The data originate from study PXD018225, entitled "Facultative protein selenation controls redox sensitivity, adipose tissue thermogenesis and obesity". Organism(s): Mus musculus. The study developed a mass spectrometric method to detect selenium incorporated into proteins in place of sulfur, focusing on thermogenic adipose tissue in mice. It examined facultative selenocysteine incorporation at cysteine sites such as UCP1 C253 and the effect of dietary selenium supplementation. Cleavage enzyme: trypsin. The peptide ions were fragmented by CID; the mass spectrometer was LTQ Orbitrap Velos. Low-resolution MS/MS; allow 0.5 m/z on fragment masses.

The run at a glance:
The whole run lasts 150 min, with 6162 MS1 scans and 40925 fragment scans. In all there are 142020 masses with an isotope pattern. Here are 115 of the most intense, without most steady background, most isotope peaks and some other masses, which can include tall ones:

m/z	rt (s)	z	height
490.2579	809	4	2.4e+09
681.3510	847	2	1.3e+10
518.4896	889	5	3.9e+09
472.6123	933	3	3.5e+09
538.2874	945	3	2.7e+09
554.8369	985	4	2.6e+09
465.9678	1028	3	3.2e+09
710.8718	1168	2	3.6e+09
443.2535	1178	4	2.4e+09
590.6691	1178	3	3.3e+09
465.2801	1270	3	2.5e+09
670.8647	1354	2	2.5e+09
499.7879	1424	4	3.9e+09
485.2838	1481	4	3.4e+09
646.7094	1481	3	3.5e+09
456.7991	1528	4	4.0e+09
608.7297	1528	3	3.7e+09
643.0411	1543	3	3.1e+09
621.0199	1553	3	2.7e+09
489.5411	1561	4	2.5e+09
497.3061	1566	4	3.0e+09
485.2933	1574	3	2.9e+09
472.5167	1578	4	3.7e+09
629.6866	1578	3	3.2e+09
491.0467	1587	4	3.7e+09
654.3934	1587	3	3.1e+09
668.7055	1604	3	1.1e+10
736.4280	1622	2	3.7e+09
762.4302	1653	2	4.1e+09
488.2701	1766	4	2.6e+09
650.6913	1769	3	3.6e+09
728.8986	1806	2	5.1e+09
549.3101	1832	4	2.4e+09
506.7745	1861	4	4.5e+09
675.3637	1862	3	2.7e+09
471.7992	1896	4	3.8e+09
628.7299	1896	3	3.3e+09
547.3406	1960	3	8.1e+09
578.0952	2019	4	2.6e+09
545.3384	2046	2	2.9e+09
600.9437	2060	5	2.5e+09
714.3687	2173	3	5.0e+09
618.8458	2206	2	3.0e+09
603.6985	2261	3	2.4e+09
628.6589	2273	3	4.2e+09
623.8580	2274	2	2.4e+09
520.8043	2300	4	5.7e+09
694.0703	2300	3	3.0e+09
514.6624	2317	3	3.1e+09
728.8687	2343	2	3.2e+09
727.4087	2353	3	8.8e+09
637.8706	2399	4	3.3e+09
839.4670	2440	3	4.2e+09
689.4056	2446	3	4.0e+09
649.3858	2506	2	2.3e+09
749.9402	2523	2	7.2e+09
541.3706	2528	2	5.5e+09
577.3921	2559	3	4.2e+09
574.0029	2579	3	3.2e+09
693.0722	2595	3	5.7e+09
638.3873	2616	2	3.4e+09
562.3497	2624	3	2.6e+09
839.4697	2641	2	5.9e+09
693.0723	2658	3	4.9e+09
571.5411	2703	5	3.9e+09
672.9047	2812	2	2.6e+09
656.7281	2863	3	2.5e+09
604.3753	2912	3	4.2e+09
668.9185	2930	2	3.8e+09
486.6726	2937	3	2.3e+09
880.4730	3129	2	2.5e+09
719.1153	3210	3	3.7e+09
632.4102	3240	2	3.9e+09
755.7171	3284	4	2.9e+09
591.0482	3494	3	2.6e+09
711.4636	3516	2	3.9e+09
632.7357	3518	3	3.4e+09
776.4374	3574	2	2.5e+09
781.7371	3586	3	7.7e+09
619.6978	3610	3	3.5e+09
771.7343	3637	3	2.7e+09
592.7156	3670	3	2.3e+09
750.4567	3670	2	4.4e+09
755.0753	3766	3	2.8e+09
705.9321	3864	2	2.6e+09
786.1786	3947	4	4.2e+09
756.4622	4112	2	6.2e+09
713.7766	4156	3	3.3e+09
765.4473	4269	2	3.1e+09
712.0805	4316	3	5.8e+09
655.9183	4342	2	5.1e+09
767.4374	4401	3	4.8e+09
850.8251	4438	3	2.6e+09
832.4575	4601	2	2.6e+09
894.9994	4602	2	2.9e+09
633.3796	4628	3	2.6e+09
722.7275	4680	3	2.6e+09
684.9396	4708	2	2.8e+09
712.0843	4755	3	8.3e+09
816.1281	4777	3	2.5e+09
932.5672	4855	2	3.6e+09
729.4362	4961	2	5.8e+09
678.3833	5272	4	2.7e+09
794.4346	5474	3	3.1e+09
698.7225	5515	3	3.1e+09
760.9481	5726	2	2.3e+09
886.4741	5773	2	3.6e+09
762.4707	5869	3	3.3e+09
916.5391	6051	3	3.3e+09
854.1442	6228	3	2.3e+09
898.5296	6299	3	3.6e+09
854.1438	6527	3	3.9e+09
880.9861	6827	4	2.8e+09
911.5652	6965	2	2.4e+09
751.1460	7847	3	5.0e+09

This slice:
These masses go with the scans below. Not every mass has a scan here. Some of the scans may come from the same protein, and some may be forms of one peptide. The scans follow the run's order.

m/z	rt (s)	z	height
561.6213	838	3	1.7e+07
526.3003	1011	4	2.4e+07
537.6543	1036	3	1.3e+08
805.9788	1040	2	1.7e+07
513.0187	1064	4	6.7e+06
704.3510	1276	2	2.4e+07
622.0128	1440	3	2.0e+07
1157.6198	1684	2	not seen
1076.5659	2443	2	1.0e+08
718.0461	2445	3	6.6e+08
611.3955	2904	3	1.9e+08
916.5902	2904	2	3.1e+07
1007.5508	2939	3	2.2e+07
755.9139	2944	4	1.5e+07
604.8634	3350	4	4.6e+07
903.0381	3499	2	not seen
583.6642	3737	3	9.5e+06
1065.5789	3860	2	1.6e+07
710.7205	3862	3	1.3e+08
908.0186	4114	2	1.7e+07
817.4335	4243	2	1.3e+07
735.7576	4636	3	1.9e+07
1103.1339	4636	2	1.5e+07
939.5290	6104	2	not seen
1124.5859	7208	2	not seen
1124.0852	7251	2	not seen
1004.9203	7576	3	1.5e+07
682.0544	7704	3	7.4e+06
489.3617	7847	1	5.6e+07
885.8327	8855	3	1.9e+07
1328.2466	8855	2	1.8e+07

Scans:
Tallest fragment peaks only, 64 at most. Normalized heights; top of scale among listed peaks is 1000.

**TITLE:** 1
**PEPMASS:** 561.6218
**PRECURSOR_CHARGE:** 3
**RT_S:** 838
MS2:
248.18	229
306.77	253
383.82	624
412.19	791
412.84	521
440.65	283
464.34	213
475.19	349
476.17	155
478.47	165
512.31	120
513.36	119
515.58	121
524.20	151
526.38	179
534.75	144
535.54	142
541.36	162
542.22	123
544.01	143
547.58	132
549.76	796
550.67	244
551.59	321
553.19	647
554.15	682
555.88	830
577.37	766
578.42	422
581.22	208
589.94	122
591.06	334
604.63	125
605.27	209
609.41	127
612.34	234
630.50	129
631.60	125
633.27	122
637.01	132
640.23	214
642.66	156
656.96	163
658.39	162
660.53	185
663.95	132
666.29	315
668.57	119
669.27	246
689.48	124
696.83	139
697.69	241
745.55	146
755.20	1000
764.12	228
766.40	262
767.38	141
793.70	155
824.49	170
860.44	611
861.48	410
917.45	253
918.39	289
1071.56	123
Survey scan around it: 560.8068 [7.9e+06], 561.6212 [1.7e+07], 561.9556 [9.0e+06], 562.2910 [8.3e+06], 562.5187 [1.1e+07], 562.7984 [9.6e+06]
Peptide matches:
* [+229.1629]-SFLPGEGPGHGQDR - 99%
Peak labels:
m/z 755.20: b13(2+)
m/z 555.88: prec-H2O(3+)
m/z 412.19: y8(2+)
m/z 577.37: b3
m/z 554.15: y11(2+)
m/z 383.82: y7(2+)
m/z 860.44: b6
m/z 861.48: b6+i
m/z 475.19: y4
m/z 766.40: y7
m/z 306.77: y5(2+)
m/z 917.45: b7
m/z 669.27: y6
m/z 612.34: y5
m/z 464.34: b2
m/z 605.27: b10(2+)
m/z 767.38: y7+i
m/z 1071.56: b9
m/z 633.27: b11(2+)

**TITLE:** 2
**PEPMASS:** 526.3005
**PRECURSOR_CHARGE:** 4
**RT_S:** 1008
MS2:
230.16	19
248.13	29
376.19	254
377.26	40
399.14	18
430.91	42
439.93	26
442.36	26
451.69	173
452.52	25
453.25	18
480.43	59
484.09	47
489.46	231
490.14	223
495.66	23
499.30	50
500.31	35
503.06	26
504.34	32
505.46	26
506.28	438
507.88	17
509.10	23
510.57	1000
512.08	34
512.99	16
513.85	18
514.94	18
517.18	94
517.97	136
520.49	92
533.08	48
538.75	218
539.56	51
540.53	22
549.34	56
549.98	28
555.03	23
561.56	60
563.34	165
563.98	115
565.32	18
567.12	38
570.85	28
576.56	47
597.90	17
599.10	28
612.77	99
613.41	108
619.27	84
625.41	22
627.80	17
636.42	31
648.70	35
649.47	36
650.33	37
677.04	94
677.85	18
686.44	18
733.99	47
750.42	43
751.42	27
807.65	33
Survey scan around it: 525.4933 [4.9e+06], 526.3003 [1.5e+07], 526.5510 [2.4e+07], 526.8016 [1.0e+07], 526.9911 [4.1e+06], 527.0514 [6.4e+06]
Peptide matches:
* [+229.1629]-FFGLLAGRFC[+125.0477]M[+15.9949]LK[+229.1629] - 75%
Peak labels:
m/z 506.28: y5(2+) or b2-H2O
m/z 376.19: y1
m/z 489.46: y2
m/z 563.34: b3-H2O
m/z 612.77: y7(2+)
m/z 619.27: y3-NH3
m/z 733.99: b10(2+)
m/z 636.42: y3

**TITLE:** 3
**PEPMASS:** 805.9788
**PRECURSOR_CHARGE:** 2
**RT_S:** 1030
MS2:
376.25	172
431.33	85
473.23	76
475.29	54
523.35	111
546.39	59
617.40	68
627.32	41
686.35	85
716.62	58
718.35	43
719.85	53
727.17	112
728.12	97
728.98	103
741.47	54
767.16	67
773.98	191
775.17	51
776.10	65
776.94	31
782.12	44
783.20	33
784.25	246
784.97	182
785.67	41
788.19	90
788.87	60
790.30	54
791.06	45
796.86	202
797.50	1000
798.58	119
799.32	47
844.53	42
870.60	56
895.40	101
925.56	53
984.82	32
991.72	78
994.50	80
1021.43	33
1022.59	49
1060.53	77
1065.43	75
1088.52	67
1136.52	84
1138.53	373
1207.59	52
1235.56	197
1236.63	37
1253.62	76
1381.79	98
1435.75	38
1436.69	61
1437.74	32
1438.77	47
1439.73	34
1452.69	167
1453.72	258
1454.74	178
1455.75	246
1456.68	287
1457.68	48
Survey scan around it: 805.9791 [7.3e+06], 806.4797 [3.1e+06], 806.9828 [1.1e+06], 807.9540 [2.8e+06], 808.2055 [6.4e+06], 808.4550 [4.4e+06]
Peptide matches:
* [+229.1629]-SRPGNALYFK[+229.1629] - 99%
Peak labels:
m/z 1138.53: y8
m/z 796.86: prec-H2O(2+)
m/z 1235.56: b9
m/z 376.25: y1
m/z 523.35: y2
m/z 686.35: y3
m/z 1060.53: a8
m/z 473.23: b2
m/z 1088.52: b8
m/z 870.60: y5
m/z 741.47: b5
m/z 925.56: b7
m/z 1207.59: a9
m/z 799.32: y4
m/z 627.32: b4
m/z 1236.63: b9+i

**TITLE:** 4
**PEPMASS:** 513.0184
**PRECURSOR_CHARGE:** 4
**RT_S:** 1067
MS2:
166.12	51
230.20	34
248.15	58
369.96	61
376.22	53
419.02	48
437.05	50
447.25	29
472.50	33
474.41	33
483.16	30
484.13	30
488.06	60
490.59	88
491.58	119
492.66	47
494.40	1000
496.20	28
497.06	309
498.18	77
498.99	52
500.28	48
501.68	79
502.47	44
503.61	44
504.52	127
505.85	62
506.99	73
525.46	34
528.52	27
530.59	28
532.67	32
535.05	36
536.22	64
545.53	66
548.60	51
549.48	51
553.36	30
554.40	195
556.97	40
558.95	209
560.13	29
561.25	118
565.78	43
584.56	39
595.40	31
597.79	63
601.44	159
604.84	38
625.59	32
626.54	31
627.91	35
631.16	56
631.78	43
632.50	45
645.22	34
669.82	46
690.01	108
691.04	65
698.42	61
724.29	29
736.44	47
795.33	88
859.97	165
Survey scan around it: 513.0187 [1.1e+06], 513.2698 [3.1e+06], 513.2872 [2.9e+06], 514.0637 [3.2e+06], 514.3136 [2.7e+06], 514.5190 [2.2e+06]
Peptide matches: unassigned

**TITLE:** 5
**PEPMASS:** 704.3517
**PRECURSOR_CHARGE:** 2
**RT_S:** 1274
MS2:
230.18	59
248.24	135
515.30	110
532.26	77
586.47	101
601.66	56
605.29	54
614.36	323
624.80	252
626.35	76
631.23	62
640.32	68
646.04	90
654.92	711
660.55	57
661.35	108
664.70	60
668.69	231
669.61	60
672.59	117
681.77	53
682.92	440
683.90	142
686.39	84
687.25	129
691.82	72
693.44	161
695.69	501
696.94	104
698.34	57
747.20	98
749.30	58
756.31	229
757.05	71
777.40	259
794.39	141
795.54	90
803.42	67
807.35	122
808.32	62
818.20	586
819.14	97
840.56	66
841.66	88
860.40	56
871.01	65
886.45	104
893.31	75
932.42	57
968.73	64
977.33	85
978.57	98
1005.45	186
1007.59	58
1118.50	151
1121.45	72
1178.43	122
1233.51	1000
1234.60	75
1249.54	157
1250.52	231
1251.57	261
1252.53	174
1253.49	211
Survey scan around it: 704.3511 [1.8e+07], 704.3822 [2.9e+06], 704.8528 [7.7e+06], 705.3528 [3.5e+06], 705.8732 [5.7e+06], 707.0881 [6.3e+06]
Peptide matches:
* [+229.1629]-GNNVYC[+125.0477]LDR - 99%
Peak labels:
m/z 1233.51: b8
m/z 695.69: prec-H2O(2+)
m/z 614.36: b4
m/z 777.40: b5
m/z 1005.45: b6
m/z 1118.50: b7
m/z 794.39: y5
m/z 515.30: b3
m/z 795.54: y5+i
m/z 1234.60: b8+i
m/z 893.31: y6
m/z 1121.45: y8
m/z 631.23: y4
m/z 1007.59: y7

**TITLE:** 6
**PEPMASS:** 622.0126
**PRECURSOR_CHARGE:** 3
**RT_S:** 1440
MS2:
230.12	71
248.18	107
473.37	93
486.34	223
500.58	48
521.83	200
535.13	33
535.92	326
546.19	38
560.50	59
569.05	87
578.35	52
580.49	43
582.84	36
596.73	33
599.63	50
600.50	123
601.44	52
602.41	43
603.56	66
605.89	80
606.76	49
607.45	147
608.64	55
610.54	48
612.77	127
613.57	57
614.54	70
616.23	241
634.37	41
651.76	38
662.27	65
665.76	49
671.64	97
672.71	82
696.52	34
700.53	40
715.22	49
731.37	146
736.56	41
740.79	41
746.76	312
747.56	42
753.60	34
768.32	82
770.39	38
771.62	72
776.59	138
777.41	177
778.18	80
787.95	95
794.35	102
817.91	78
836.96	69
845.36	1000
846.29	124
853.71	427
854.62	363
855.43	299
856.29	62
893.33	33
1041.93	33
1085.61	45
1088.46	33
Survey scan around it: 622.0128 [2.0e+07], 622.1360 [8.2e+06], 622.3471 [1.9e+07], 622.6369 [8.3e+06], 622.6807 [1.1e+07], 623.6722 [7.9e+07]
Peptide matches:
* [+229.1629]-VK[+229.1629]GNNVYC[+125.0477]LDR - 98%
Peak labels:
m/z 845.36: b10(2+)
m/z 535.92: b6(2+)
m/z 616.23: prec-H2O(3+)
m/z 486.34: b5(2+)
m/z 777.41: y5-NH3
m/z 731.37: b8(2+)
m/z 794.35: y5
m/z 787.95: b9(2+)
m/z 768.32: y10(2+)
m/z 893.33: y6

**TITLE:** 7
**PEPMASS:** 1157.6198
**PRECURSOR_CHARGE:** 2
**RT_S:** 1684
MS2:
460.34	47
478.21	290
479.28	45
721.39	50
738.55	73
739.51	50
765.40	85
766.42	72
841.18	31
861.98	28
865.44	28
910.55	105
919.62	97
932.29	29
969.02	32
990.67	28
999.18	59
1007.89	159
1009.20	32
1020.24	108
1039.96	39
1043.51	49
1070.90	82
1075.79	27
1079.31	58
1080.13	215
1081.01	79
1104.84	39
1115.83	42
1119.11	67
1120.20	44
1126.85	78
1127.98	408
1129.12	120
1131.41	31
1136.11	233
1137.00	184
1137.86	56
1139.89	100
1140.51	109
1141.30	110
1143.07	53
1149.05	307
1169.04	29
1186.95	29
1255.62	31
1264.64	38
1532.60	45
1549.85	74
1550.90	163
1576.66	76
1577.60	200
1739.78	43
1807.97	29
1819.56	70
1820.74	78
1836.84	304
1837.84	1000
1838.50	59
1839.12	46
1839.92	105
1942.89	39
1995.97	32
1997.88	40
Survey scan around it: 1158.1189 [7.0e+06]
Peptide matches:
* [+229.1629]-APAIRPGGTLGLSETADSDTR - 90%
Peak labels:
m/z 1149.05: prec-H2O(2+)
m/z 1836.84: b17
m/z 478.21: y4
m/z 1007.89: y20(2+)
m/z 1020.24: b19(2+)
m/z 765.40: y7
m/z 1070.90: b20(2+)
m/z 1576.66: y16
m/z 1549.85: b14
m/z 738.55: b5
m/z 721.39: b5-NH3
m/z 479.28: y4+i
m/z 1264.64: y12
m/z 1995.97: y20-H2O

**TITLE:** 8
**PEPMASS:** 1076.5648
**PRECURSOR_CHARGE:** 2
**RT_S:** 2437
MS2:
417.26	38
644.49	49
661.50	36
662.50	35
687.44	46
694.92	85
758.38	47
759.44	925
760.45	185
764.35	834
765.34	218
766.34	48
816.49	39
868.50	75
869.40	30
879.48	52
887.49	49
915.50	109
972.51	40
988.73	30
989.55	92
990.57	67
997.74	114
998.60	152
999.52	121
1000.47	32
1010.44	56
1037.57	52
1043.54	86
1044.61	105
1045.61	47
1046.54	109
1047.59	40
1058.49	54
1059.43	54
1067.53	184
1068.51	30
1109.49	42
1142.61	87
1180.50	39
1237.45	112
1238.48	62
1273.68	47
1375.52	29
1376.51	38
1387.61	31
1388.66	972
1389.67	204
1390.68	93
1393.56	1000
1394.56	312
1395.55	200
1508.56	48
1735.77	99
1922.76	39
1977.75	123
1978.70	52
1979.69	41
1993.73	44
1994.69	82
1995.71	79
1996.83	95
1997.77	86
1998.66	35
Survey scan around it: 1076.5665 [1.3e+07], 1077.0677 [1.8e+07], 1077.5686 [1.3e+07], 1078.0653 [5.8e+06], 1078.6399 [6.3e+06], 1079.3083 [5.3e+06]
Peptide matches:
* [+229.1629]-GK[+229.1629]DGVGAVMDSMELER - 99%
Peak labels:
m/z 1393.56: y13
m/z 1388.66: b10
m/z 759.44: b3
m/z 764.35: y6
m/z 1394.56: y13+i
m/z 765.34: y6+i
m/z 1389.67: b10+i
m/z 760.45: b3+i
m/z 1067.53: prec-H2O(2+)
m/z 1237.45: y11
m/z 915.50: b5
m/z 1735.77: b13
m/z 989.55: b15(2+)
m/z 1142.61: b8
m/z 1043.54: b7
m/z 694.92: b10(2+)
m/z 868.50: b13(2+)
m/z 1238.48: y11+i
m/z 1010.44: y8
m/z 879.48: y7
m/z 644.49: b2
m/z 887.49: a5
m/z 1508.56: y14
m/z 1273.68: b9
m/z 1109.49: y9
m/z 972.51: b6
m/z 816.49: b4
m/z 1180.50: y10
m/z 1376.51: y13-NH3
m/z 417.26: y3
m/z 1375.52: y13-H2O

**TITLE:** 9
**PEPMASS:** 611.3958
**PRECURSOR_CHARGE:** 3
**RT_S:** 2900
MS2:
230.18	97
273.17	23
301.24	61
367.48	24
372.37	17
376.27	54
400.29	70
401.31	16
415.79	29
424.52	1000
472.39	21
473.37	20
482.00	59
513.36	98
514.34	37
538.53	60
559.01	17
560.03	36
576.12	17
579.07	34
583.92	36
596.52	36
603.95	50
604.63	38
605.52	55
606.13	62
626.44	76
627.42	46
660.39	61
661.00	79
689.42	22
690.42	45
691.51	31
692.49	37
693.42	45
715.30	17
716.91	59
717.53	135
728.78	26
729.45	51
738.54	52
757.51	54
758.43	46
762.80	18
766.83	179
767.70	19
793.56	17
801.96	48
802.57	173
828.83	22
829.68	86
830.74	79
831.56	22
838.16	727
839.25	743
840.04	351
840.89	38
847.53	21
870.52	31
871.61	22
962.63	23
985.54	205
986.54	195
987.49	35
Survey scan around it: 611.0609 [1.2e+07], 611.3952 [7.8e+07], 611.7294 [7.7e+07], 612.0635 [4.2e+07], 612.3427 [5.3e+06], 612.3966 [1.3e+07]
Peptide matches:
* [+229.1629]-AVLIMLDNK[+229.1629]K[+229.1629] - 99%
Peak labels:
m/z 424.52: y3(2+)
m/z 985.54: b7
m/z 766.83: y9(2+)
m/z 513.36: b3
m/z 829.68: y3-H2O
m/z 626.44: b4
m/z 400.29: b2
m/z 301.24: b1
m/z 660.39: y7(2+)
m/z 538.53: y5(2+)
m/z 716.91: y8(2+)
m/z 757.51: b5
m/z 376.27: y1
m/z 603.95: y6(2+)
m/z 514.34: b3+i
m/z 870.52: b6
m/z 273.17: a1
m/z 962.63: y4
m/z 871.61: b6+i
m/z 847.53: y3
m/z 401.31: b2+i

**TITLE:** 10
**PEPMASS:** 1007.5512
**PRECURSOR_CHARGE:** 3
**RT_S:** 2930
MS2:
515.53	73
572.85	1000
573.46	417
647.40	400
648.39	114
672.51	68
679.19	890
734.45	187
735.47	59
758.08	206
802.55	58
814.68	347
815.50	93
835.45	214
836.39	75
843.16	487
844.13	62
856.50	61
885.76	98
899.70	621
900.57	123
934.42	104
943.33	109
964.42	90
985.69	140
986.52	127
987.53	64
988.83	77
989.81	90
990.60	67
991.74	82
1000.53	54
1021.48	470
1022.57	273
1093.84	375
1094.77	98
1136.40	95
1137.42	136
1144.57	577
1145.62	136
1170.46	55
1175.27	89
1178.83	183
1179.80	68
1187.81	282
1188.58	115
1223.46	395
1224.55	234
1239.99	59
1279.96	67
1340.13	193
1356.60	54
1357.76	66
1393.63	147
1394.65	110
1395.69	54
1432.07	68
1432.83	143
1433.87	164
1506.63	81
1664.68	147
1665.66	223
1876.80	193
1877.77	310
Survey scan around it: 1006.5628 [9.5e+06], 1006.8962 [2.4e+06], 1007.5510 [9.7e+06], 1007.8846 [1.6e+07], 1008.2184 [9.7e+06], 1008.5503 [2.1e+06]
Peptide matches:
* [+229.1629]-ITVEK[+229.1629]DPDSALGISDGETSPSSK[+229.1629] - 99%
Peak labels:
m/z 572.85: b6(2+)
m/z 679.19: b8(2+)
m/z 899.70: b13(2+)
m/z 1144.57: b6 or b18(2+)
m/z 843.16: b12(2+)
m/z 1021.48: y8
m/z 647.40: y4
m/z 1223.46: y10
m/z 1093.84: b17(2+)
m/z 814.68: b11(2+)
m/z 1187.81: b19(2+)
m/z 1022.57: y8+i
m/z 1224.55: y10+i
m/z 835.45: y6
m/z 758.08: b10(2+)
m/z 1876.80: y17
m/z 1340.13: y22(2+)
m/z 734.45: y5
m/z 1178.83: b19-H2O(2+)
m/z 1664.68: y15
m/z 1393.63: y12
m/z 648.39: y4+i
m/z 1394.65: y12+i
m/z 943.33: b14(2+)
m/z 934.42: b14-NH3(2+) or b14-H2O(2+)
m/z 1136.40: y9
m/z 964.42: y7
m/z 1175.27: y19(2+)
m/z 991.74: b15-H2O(2+)
m/z 1506.63: y13
m/z 836.39: y6+i
m/z 672.51: b4
m/z 1239.99: y20(2+)
m/z 735.47: y5+i
m/z 1000.53: b15(2+)
m/z 1356.60: b8

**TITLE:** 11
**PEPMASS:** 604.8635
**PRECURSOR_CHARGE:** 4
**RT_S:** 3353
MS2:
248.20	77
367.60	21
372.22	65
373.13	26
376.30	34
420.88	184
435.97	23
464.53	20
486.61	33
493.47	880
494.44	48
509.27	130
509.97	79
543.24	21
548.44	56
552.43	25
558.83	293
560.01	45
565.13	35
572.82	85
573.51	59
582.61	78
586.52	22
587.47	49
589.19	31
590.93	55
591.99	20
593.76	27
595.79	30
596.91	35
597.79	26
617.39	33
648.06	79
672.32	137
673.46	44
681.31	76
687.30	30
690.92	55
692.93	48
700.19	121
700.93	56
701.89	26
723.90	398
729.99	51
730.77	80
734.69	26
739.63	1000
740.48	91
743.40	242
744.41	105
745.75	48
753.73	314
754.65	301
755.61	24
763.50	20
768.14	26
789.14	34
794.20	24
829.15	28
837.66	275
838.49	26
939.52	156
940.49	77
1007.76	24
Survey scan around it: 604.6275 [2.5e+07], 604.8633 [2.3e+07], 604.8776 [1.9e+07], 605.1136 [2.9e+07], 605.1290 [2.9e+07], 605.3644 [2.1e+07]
Peptide matches:
* [+229.1629]-ETIVAPVPFDFTHK[+229.1629]K[+229.1629] - 99%
Peak labels:
m/z 739.63: y8(2+)
m/z 493.47: y8(3+)
m/z 723.90: b11(2+)
m/z 558.83: y10(3+)
m/z 837.66: y10(2+)
m/z 743.40: b5
m/z 420.88: b6(2+)
m/z 939.52: b7
m/z 672.32: b4
m/z 744.41: b5+i
m/z 940.49: b7+i
m/z 690.92: y7(2+)
m/z 673.46: b4+i
m/z 376.30: y1
m/z 789.14: y9(2+)

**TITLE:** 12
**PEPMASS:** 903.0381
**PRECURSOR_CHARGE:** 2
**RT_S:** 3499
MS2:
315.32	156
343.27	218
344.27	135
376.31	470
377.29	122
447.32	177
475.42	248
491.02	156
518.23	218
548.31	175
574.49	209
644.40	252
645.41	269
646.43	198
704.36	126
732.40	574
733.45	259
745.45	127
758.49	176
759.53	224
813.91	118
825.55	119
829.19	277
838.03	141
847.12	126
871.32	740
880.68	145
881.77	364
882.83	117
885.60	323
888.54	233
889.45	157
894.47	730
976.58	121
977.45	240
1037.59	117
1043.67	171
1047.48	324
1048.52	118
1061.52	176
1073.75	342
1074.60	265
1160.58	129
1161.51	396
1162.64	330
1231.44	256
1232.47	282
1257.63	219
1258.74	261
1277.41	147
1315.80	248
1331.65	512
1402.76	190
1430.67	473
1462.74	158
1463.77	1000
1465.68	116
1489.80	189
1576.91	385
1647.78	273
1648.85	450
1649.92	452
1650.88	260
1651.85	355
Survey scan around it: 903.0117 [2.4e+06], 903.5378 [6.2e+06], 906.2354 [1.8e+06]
Peptide matches:
* [+229.1629]-SSSGPSPFALAVVK[+229.1629] - 99%
Peak labels:
m/z 732.40: b6
m/z 376.31: y1 or a2
m/z 1073.75: y8
m/z 1047.48: b9
m/z 645.41: y4 or b5
m/z 1074.60: y8+i
m/z 733.45: b6+i
m/z 475.42: y2
m/z 1257.63: y10
m/z 574.49: y3
m/z 758.49: y5
m/z 548.31: b4
m/z 491.02: b3
m/z 1160.58: b10 or y9
m/z 704.36: a6
m/z 976.58: y7 or b8
m/z 1048.52: b9+i

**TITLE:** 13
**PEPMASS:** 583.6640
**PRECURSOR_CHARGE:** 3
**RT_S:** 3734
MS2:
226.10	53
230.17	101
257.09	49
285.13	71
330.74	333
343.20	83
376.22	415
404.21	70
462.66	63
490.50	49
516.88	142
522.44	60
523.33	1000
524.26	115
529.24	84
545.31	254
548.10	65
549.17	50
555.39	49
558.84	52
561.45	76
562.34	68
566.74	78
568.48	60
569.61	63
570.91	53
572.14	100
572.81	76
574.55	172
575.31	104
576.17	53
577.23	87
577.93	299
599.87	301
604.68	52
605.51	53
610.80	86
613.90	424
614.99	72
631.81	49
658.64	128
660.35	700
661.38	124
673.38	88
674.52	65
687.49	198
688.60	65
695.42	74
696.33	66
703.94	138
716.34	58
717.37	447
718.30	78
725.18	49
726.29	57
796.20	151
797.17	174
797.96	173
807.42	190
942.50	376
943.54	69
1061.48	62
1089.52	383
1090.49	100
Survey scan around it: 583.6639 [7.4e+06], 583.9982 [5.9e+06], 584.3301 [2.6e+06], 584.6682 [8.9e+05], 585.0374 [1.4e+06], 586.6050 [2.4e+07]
Peptide matches:
* [+229.1629]-LWMGPQFHFK[+229.1629] - 99%
Peak labels:
m/z 523.33: y2
m/z 660.35: y3 or b3
m/z 717.37: b4
m/z 613.90: b8(2+)
m/z 376.22: y1
m/z 1089.52: y7 or b7
m/z 942.50: b6
m/z 330.74: y3(2+) or b3(2+)
m/z 577.93: prec-H2O(3+)
m/z 545.31: y7(2+) or b7(2+)
m/z 687.49: b9(2+)
m/z 807.42: y4
m/z 516.88: y6(2+)
m/z 703.94: y9(2+)
m/z 524.26: y2+i
m/z 610.80: y8(2+)
m/z 529.24: b2
m/z 343.20: b1
m/z 718.30: b4+i
m/z 404.21: y4(2+)
m/z 943.54: b6+i
m/z 462.66: b6-H2O(2+)

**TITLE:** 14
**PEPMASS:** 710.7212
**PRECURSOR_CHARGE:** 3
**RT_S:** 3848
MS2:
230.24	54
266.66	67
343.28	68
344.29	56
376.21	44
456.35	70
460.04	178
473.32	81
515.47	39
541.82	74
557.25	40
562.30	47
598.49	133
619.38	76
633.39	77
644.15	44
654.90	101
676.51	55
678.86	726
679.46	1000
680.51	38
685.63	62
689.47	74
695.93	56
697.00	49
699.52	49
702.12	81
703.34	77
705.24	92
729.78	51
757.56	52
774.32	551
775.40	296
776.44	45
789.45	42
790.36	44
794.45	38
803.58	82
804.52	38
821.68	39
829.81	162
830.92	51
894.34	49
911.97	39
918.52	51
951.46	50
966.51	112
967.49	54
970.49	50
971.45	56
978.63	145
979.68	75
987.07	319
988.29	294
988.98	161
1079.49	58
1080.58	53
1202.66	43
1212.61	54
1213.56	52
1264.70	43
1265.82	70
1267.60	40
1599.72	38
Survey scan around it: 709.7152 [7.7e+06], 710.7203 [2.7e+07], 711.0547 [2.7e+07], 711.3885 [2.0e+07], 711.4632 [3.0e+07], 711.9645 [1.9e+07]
Peptide matches:
* [+229.1629]-NEWDPVIEWAEK[+229.1629]R - 99%
Peak labels:
m/z 678.86: y9(2+)
m/z 774.32: b4
m/z 775.40: b4+i
m/z 460.04: y5(2+)
m/z 829.81: y11(2+)
m/z 978.63: b12(2+)
m/z 473.32: b2
m/z 266.66: y2(2+)
m/z 1212.61: b8
m/z 1213.56: b8+i
m/z 918.52: y5
m/z 970.49: b6

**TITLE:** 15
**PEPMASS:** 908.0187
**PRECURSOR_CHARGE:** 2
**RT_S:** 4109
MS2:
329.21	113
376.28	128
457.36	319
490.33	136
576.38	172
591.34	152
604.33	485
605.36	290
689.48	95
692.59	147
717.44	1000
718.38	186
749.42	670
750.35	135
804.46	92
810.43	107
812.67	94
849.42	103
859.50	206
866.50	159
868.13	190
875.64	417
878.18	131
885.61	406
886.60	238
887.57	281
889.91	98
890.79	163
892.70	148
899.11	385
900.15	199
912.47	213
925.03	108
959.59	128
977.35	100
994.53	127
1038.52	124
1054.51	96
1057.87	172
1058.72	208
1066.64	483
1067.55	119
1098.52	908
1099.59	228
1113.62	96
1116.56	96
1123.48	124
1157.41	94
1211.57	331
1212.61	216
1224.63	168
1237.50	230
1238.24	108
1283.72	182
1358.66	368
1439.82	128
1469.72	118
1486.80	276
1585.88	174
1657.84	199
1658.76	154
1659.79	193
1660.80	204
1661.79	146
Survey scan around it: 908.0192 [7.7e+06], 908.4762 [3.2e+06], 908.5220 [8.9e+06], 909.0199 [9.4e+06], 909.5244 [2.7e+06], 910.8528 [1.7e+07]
Peptide matches:
* [+229.1629]-VQFLWYGTTNK[+229.1629] - 99%
Peak labels:
m/z 717.44: b4
m/z 1098.52: y7
m/z 749.42: y5
m/z 604.33: b3
m/z 1066.64: b6
m/z 899.11: prec-H2O(2+)
m/z 1358.66: y9
m/z 1211.57: y8
m/z 457.36: b2
m/z 1486.80: y10
m/z 1099.59: y7+i
m/z 1212.61: y8+i
m/z 912.47: y6
m/z 718.38: b4+i
m/z 576.38: a3
m/z 1224.63: b8
m/z 591.34: y3
m/z 490.33: y2
m/z 750.35: y5+i
m/z 1439.82: b10
m/z 376.28: y1
m/z 1123.48: b7
m/z 1067.55: b6+i
m/z 1469.72: y10-NH3
m/z 329.21: b1
m/z 689.48: a4

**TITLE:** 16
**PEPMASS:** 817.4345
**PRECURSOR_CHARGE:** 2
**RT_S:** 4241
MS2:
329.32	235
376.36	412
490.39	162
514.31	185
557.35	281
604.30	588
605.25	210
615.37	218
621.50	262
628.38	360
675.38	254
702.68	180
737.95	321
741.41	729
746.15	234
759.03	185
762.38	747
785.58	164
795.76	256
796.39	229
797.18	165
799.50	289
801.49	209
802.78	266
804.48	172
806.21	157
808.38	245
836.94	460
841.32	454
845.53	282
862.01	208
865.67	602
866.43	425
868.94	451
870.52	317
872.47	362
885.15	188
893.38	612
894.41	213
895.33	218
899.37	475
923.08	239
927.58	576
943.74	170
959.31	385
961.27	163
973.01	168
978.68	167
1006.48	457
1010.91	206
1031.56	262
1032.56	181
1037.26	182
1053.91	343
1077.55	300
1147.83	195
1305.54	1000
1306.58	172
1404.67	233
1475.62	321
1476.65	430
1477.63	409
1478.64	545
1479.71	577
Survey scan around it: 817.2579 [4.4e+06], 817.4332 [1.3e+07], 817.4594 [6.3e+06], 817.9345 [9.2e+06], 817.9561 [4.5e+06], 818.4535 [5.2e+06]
Peptide matches:
* [+229.1629]-VC[+125.0477]ALMSC[+125.0477]AK[+229.1629] - 99%
Peak labels:
m/z 1305.54: y8
m/z 762.38: y4
m/z 741.41: b4
m/z 893.38: y5
m/z 1006.48: y6
m/z 376.36: y1
m/z 872.47: b5
m/z 628.38: b3
m/z 1077.55: y7
m/z 557.35: b2
m/z 675.38: y3
m/z 808.38: prec-H2O(2+)
m/z 329.32: b1
m/z 894.41: y5+i
m/z 1306.58: y8+i

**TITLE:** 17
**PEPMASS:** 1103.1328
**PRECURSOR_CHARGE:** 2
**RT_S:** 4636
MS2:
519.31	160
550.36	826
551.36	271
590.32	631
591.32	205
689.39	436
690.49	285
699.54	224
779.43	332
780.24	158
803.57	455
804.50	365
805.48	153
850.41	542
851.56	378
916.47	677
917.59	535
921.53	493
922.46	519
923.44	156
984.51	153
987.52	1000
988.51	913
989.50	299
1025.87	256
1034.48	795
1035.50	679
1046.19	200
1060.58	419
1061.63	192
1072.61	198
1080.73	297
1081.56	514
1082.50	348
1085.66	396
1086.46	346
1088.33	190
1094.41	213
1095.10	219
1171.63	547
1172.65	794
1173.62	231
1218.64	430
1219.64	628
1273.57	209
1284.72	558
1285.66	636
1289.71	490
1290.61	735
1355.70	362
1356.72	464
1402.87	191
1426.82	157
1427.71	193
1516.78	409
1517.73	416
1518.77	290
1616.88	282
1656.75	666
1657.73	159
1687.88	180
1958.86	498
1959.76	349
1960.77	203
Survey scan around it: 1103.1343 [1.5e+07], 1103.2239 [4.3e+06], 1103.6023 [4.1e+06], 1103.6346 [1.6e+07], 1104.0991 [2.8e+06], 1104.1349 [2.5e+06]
Peptide matches:
* [+229.1629]-STTAVNLALALAANDSSK[+229.1629] - 99%
Peak labels:
m/z 987.52: b8
m/z 550.36: y3
m/z 1034.48: y8
m/z 916.47: b7
m/z 590.32: b4
m/z 1284.72: b11
m/z 1171.63: b10
m/z 850.41: y6
m/z 921.53: y7
m/z 1289.71: y11
m/z 689.39: b5
m/z 1218.64: y10
m/z 1517.73: y13+i
m/z 1516.78: y13
m/z 851.56: y6+i
m/z 1355.70: b12
m/z 779.43: y5
m/z 551.36: y3+i
m/z 1095.10: prec-NH3(2+)
m/z 1094.41: prec-H2O(2+)
m/z 591.32: b4+i
m/z 1072.61: a9
m/z 1402.87: y12
m/z 519.31: b3
m/z 780.24: y5+i
m/z 1426.82: b13

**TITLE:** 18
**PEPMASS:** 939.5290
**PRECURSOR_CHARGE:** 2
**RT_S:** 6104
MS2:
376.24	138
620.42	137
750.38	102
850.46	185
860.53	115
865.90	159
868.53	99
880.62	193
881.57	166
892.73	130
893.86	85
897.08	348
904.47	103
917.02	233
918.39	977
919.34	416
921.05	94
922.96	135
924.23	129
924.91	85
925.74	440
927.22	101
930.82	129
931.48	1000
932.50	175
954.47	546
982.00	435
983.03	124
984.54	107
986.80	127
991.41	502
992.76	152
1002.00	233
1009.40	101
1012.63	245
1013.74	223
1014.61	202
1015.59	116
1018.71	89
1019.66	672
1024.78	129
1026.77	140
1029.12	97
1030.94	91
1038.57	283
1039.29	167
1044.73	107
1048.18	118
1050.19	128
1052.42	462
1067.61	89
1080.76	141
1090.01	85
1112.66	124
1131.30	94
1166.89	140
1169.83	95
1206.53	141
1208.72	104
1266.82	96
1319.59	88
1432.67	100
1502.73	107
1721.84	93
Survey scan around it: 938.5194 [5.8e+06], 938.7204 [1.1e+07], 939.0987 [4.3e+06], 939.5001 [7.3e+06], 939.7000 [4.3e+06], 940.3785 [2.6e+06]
Peptide matches:
* [+229.1629]-FAAC[+125.0477]TVEEILAK[+229.1629] - 55%
Peak labels:
m/z 931.48: y6
m/z 1012.63: y7-H2O
m/z 932.50: y6+i
m/z 376.24: y1
m/z 930.82: prec-H2O(2+)
m/z 1502.73: b11

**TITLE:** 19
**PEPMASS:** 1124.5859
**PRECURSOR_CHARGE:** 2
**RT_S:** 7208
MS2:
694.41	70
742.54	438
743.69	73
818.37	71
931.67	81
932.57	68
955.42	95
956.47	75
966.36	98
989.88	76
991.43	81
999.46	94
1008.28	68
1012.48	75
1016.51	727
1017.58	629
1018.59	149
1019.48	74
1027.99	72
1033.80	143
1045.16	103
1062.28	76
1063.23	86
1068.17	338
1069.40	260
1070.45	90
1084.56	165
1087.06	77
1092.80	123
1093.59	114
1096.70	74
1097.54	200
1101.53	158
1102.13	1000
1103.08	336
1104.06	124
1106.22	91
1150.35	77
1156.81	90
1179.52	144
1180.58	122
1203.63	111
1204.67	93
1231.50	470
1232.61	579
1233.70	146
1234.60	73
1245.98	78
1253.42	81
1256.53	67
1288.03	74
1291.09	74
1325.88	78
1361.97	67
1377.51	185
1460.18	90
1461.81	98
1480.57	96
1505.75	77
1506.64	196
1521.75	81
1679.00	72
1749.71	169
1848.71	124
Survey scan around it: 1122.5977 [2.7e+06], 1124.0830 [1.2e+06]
Peptide matches:
* [+229.1629]-GLVC[+125.0477]C[+125.0477]LYPPGAFVSVSR picked at isotope +1 - 65%
Peak labels:
m/z 1016.51: y10
m/z 1231.50: b7
m/z 1068.17: b6
m/z 1179.52: y11
m/z 1180.58: y11+i
m/z 1203.63: a7
m/z 955.42: b5
m/z 999.46: y10-NH3
m/z 694.41: y6

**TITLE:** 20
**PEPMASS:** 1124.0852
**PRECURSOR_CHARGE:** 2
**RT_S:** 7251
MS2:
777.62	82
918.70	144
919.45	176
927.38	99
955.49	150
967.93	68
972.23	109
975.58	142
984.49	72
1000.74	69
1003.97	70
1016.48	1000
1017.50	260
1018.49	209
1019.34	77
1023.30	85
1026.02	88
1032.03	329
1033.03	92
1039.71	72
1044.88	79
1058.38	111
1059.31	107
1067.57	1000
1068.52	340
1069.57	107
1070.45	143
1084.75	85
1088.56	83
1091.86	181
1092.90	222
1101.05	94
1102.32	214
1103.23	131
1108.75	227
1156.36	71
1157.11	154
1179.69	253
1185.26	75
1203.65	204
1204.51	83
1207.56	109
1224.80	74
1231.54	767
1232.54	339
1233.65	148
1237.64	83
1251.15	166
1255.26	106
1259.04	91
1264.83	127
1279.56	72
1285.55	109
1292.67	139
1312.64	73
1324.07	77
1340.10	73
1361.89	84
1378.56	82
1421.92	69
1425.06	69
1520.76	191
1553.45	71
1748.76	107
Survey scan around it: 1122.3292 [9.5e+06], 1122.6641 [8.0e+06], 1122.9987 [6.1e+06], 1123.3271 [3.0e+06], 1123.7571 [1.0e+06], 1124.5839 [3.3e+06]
Peptide matches:
* [+229.1629]-GLVC[+125.0477]C[+125.0477]LYPPGAFVSVSR - 90%
Peak labels:
m/z 1016.48: y10
m/z 1231.54: b7
m/z 1232.54: b7+i
m/z 1017.50: y10+i
m/z 1179.69: y11
m/z 1203.65: a7
m/z 1520.76: y13
m/z 919.45: y9
m/z 955.49: b5
m/z 1292.67: y12
m/z 1748.76: y14
m/z 927.38: a5

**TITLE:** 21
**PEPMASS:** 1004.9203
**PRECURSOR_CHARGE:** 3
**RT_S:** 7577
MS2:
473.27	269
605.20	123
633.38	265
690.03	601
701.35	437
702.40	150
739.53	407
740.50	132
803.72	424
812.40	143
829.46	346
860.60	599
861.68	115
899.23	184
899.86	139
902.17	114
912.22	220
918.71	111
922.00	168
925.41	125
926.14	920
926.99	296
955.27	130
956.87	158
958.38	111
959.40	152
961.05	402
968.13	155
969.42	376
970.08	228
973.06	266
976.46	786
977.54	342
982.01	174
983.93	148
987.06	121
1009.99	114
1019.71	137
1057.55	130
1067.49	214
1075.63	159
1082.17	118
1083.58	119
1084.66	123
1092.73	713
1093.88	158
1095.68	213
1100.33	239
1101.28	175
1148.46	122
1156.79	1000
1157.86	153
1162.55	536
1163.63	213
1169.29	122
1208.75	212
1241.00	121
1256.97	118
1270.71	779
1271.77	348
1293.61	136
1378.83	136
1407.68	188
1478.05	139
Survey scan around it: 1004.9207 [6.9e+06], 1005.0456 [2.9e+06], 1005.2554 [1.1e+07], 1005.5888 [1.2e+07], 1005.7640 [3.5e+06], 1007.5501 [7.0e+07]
Peptide matches:
* [+229.1629]-K[+229.1629]VNVPVLGLVQNMSVFQC[+125.0477]PK[+229.1629] - 99%
Peak labels:
m/z 1156.79: b17(2+)
m/z 926.14: b13(2+)
m/z 976.46: y5
m/z 1270.71: b18(2+)
m/z 1092.73: b16(2+)
m/z 690.03: b9(2+)
m/z 860.60: b12(2+)
m/z 1162.55: y7
m/z 701.35: y3
m/z 803.72: b11(2+)
m/z 739.53: b10(2+)
m/z 969.42: b14(2+)
m/z 829.46: y4
m/z 977.54: y5+i
m/z 473.27: y2
m/z 633.38: b8(2+)
m/z 1095.68: b6
m/z 1163.63: y7+i
m/z 1208.75: b7
m/z 1407.68: y9
m/z 1075.63: y6
m/z 959.40: y5-NH3 or y14(2+)
m/z 702.40: y3+i
m/z 812.40: y4-NH3
m/z 1478.05: b10
m/z 1378.83: b9
m/z 1293.61: y8
m/z 1057.55: y16(2+) or y6-H2O
m/z 1083.58: b16-H2O(2+)

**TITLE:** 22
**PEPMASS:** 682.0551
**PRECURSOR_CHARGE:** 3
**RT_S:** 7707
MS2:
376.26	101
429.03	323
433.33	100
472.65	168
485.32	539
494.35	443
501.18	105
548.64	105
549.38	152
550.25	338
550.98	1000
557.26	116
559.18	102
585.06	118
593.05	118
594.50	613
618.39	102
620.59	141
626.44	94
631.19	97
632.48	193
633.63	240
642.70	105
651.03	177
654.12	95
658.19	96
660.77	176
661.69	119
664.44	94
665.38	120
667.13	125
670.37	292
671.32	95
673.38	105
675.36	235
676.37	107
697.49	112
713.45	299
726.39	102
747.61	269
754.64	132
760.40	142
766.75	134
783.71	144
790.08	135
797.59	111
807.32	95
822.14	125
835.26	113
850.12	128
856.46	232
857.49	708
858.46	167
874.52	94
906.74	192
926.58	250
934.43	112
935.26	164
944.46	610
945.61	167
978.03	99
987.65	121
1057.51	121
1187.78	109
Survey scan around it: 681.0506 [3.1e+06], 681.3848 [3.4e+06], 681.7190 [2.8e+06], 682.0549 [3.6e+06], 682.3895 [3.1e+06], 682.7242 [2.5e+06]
Peptide matches:
* [+229.1629]-WPIFTLLSPQEAGSIR - 99%
Peak labels:
m/z 550.98: b7(2+)
m/z 857.49: y8
m/z 594.50: b8(2+)
m/z 944.46: y9
m/z 485.32: a2
m/z 494.35: b6(2+)
m/z 429.03: y8(2+)
m/z 856.46: b5-H2O
m/z 632.48: y6
m/z 858.46: y8+i
m/z 945.61: y9+i
m/z 760.40: y7
m/z 766.75: y14(2+)
m/z 1057.51: y10
m/z 987.65: b6
m/z 1187.78: b8
m/z 807.32: b12(2+)
m/z 626.44: b3
m/z 874.52: b5

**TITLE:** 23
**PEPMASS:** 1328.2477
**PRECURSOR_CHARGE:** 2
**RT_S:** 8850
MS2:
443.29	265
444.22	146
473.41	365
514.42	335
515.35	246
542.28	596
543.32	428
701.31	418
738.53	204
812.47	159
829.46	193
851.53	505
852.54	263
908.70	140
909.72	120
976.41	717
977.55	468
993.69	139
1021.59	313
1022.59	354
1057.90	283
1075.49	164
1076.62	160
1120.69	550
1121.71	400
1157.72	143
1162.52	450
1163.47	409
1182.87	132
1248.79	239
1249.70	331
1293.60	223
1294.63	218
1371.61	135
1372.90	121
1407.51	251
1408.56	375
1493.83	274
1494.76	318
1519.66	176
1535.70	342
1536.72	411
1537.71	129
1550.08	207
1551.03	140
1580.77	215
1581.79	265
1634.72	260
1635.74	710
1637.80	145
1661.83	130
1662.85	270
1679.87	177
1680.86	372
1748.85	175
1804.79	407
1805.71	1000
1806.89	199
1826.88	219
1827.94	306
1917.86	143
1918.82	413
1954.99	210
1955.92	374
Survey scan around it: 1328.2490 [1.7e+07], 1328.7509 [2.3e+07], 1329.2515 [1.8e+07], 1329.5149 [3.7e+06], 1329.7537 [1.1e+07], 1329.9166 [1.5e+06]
Compared with scan 21, this peptide measures about 357.26 Da lighter. Recurring here: that scan's y2, y3, y4, y5, y6, y7, y8 and y9. Shifted by that mass: that scan's b6 to 738.53 (b5 here), b7 to 851.53 (b6 here), b9 to 1021.59 (b8 here), b10 to 1120.69 (b9 here).
Peptide matches:
* [+229.1629]-VNVPVLGLVQNMSVFQC[+125.0477]PK[+229.1629] - 99%
Peak labels:
m/z 976.41: y5
m/z 542.28: b3
m/z 1120.69: b9
m/z 851.53: b6
m/z 977.55: y5+i
m/z 1162.52: y7
m/z 701.31: y3
m/z 1163.47: y7+i
m/z 1804.79: y13
m/z 1121.71: b9+i
m/z 473.41: y2
m/z 1535.70: y10
m/z 514.42: a3
m/z 1494.76: b12+i
m/z 1021.59: b8
m/z 1827.94: b15+i
m/z 1493.83: b12
m/z 1662.85: b14-NH3
m/z 443.29: b2
m/z 852.54: b6+i
m/z 1634.72: y11
m/z 1407.51: y9
m/z 1248.79: b10
m/z 1293.60: y8
m/z 1826.88: b15
m/z 1294.63: y8+i
m/z 1580.77: b13
m/z 1954.99: b16
m/z 738.53: b5
m/z 829.46: y4
m/z 1679.87: b14
m/z 1075.49: y6
m/z 1917.86: y14
m/z 908.70: b7
m/z 993.69: a8
m/z 1661.83: b14-H2O

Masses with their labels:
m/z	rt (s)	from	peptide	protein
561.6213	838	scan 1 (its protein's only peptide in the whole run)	[+229.1629]-SFLPGEGPGHGQDR	Sh3pxd2b (rests on one peptide)
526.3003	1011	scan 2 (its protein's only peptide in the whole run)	[+229.1629]-FFGLLAGRFC[+125.0477]M[+15.9949]LK[+229.1629] (uncertain)	Cwc22, if the peptide is right (rests on one peptide)
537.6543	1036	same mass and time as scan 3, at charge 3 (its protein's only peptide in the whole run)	[+229.1629]-SRPGNALYFK[+229.1629]	Sgcd (rests on one peptide)
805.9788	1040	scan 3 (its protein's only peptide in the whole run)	[+229.1629]-SRPGNALYFK[+229.1629]	Sgcd (rests on one peptide)
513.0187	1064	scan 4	not assigned	-
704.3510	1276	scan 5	[+229.1629]-GNNVYC[+125.0477]LDR	Copa
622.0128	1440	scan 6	[+229.1629]-VK[+229.1629]GNNVYC[+125.0477]LDR	Copa
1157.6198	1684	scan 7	[+229.1629]-APAIRPGGTLGLSETADSDTR	Tnks1bp1
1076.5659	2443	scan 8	[+229.1629]-GK[+229.1629]DGVGAVMDSMELER	Gfm1
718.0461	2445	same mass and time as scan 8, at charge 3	[+229.1629]-GK[+229.1629]DGVGAVMDSMELER	Gfm1
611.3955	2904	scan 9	[+229.1629]-AVLIMLDNK[+229.1629]K[+229.1629]	Emc9
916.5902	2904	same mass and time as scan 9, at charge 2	[+229.1629]-AVLIMLDNK[+229.1629]K[+229.1629]	Emc9
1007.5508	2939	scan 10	[+229.1629]-ITVEK[+229.1629]DPDSALGISDGETSPSSK[+229.1629]	Cobll1
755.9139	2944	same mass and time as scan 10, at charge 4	[+229.1629]-ITVEK[+229.1629]DPDSALGISDGETSPSSK[+229.1629]	Cobll1
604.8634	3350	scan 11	[+229.1629]-ETIVAPVPFDFTHK[+229.1629]K[+229.1629]	Gfm1
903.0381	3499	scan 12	[+229.1629]-SSSGPSPFALAVVK[+229.1629]	Cobll1
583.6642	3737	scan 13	[+229.1629]-LWMGPQFHFK[+229.1629]	Bcas3
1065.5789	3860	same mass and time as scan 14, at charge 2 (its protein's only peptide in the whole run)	[+229.1629]-NEWDPVIEWAEK[+229.1629]R	Atpaf2 (rests on one peptide)
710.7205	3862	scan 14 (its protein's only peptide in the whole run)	[+229.1629]-NEWDPVIEWAEK[+229.1629]R	Atpaf2 (rests on one peptide)
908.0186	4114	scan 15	[+229.1629]-VQFLWYGTTNK[+229.1629]	Man2a1
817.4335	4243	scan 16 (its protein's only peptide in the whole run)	[+229.1629]-VC[+125.0477]ALMSC[+125.0477]AK[+229.1629]	Akr1b1 (rests on one peptide)
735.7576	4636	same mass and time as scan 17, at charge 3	[+229.1629]-STTAVNLALALAANDSSK[+229.1629]	Nubpl
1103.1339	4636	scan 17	[+229.1629]-STTAVNLALALAANDSSK[+229.1629]	Nubpl
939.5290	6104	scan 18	[+229.1629]-FAAC[+125.0477]TVEEILAK[+229.1629] (uncertain)	Tnks1bp1, if the peptide is right
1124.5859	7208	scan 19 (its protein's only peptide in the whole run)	[+229.1629]-GLVC[+125.0477]C[+125.0477]LYPPGAFVSVSR picked at isotope +1 (uncertain)	Plaa, if the peptide is right (rests on one peptide)
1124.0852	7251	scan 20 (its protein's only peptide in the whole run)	[+229.1629]-GLVC[+125.0477]C[+125.0477]LYPPGAFVSVSR	Plaa (rests on one peptide)
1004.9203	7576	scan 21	[+229.1629]-K[+229.1629]VNVPVLGLVQNMSVFQC[+125.0477]PK[+229.1629]	Nubpl
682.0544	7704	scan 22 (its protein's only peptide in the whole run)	[+229.1629]-WPIFTLLSPQEAGSIR	Rcbtb1 (rests on one peptide)
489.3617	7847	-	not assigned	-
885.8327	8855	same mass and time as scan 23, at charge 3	[+229.1629]-VNVPVLGLVQNMSVFQC[+125.0477]PK[+229.1629]	Nubpl
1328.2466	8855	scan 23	[+229.1629]-VNVPVLGLVQNMSVFQC[+125.0477]PK[+229.1629]	Nubpl

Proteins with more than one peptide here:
- Scans 5 and 6: 2 peptides of Coatomer subunit alpha (Copa, Q8CIE6). These scans cover residues 573-583 of its 1224 residues.
- Scans 8 and 11: 2 peptides of Elongation factor G, mitochondrial (Gfm1, Q8K0D5). These scans cover residues 82-97 and 527-541 of its 751 residues.
- Scans 10 and 12: 2 peptides of Cordon-bleu protein-like 1 (Cobll1, Q3UMF0). These scans cover residues 533-555 and 1126-1139 of its 1273 residues.
- Scans 17, 21 and 23: 3 peptides of Iron-sulfur cluster transfer protein NUBPL (Nubpl, Q9CWD8). These scans cover residues 82-99 and 227-246 of its 319 residues.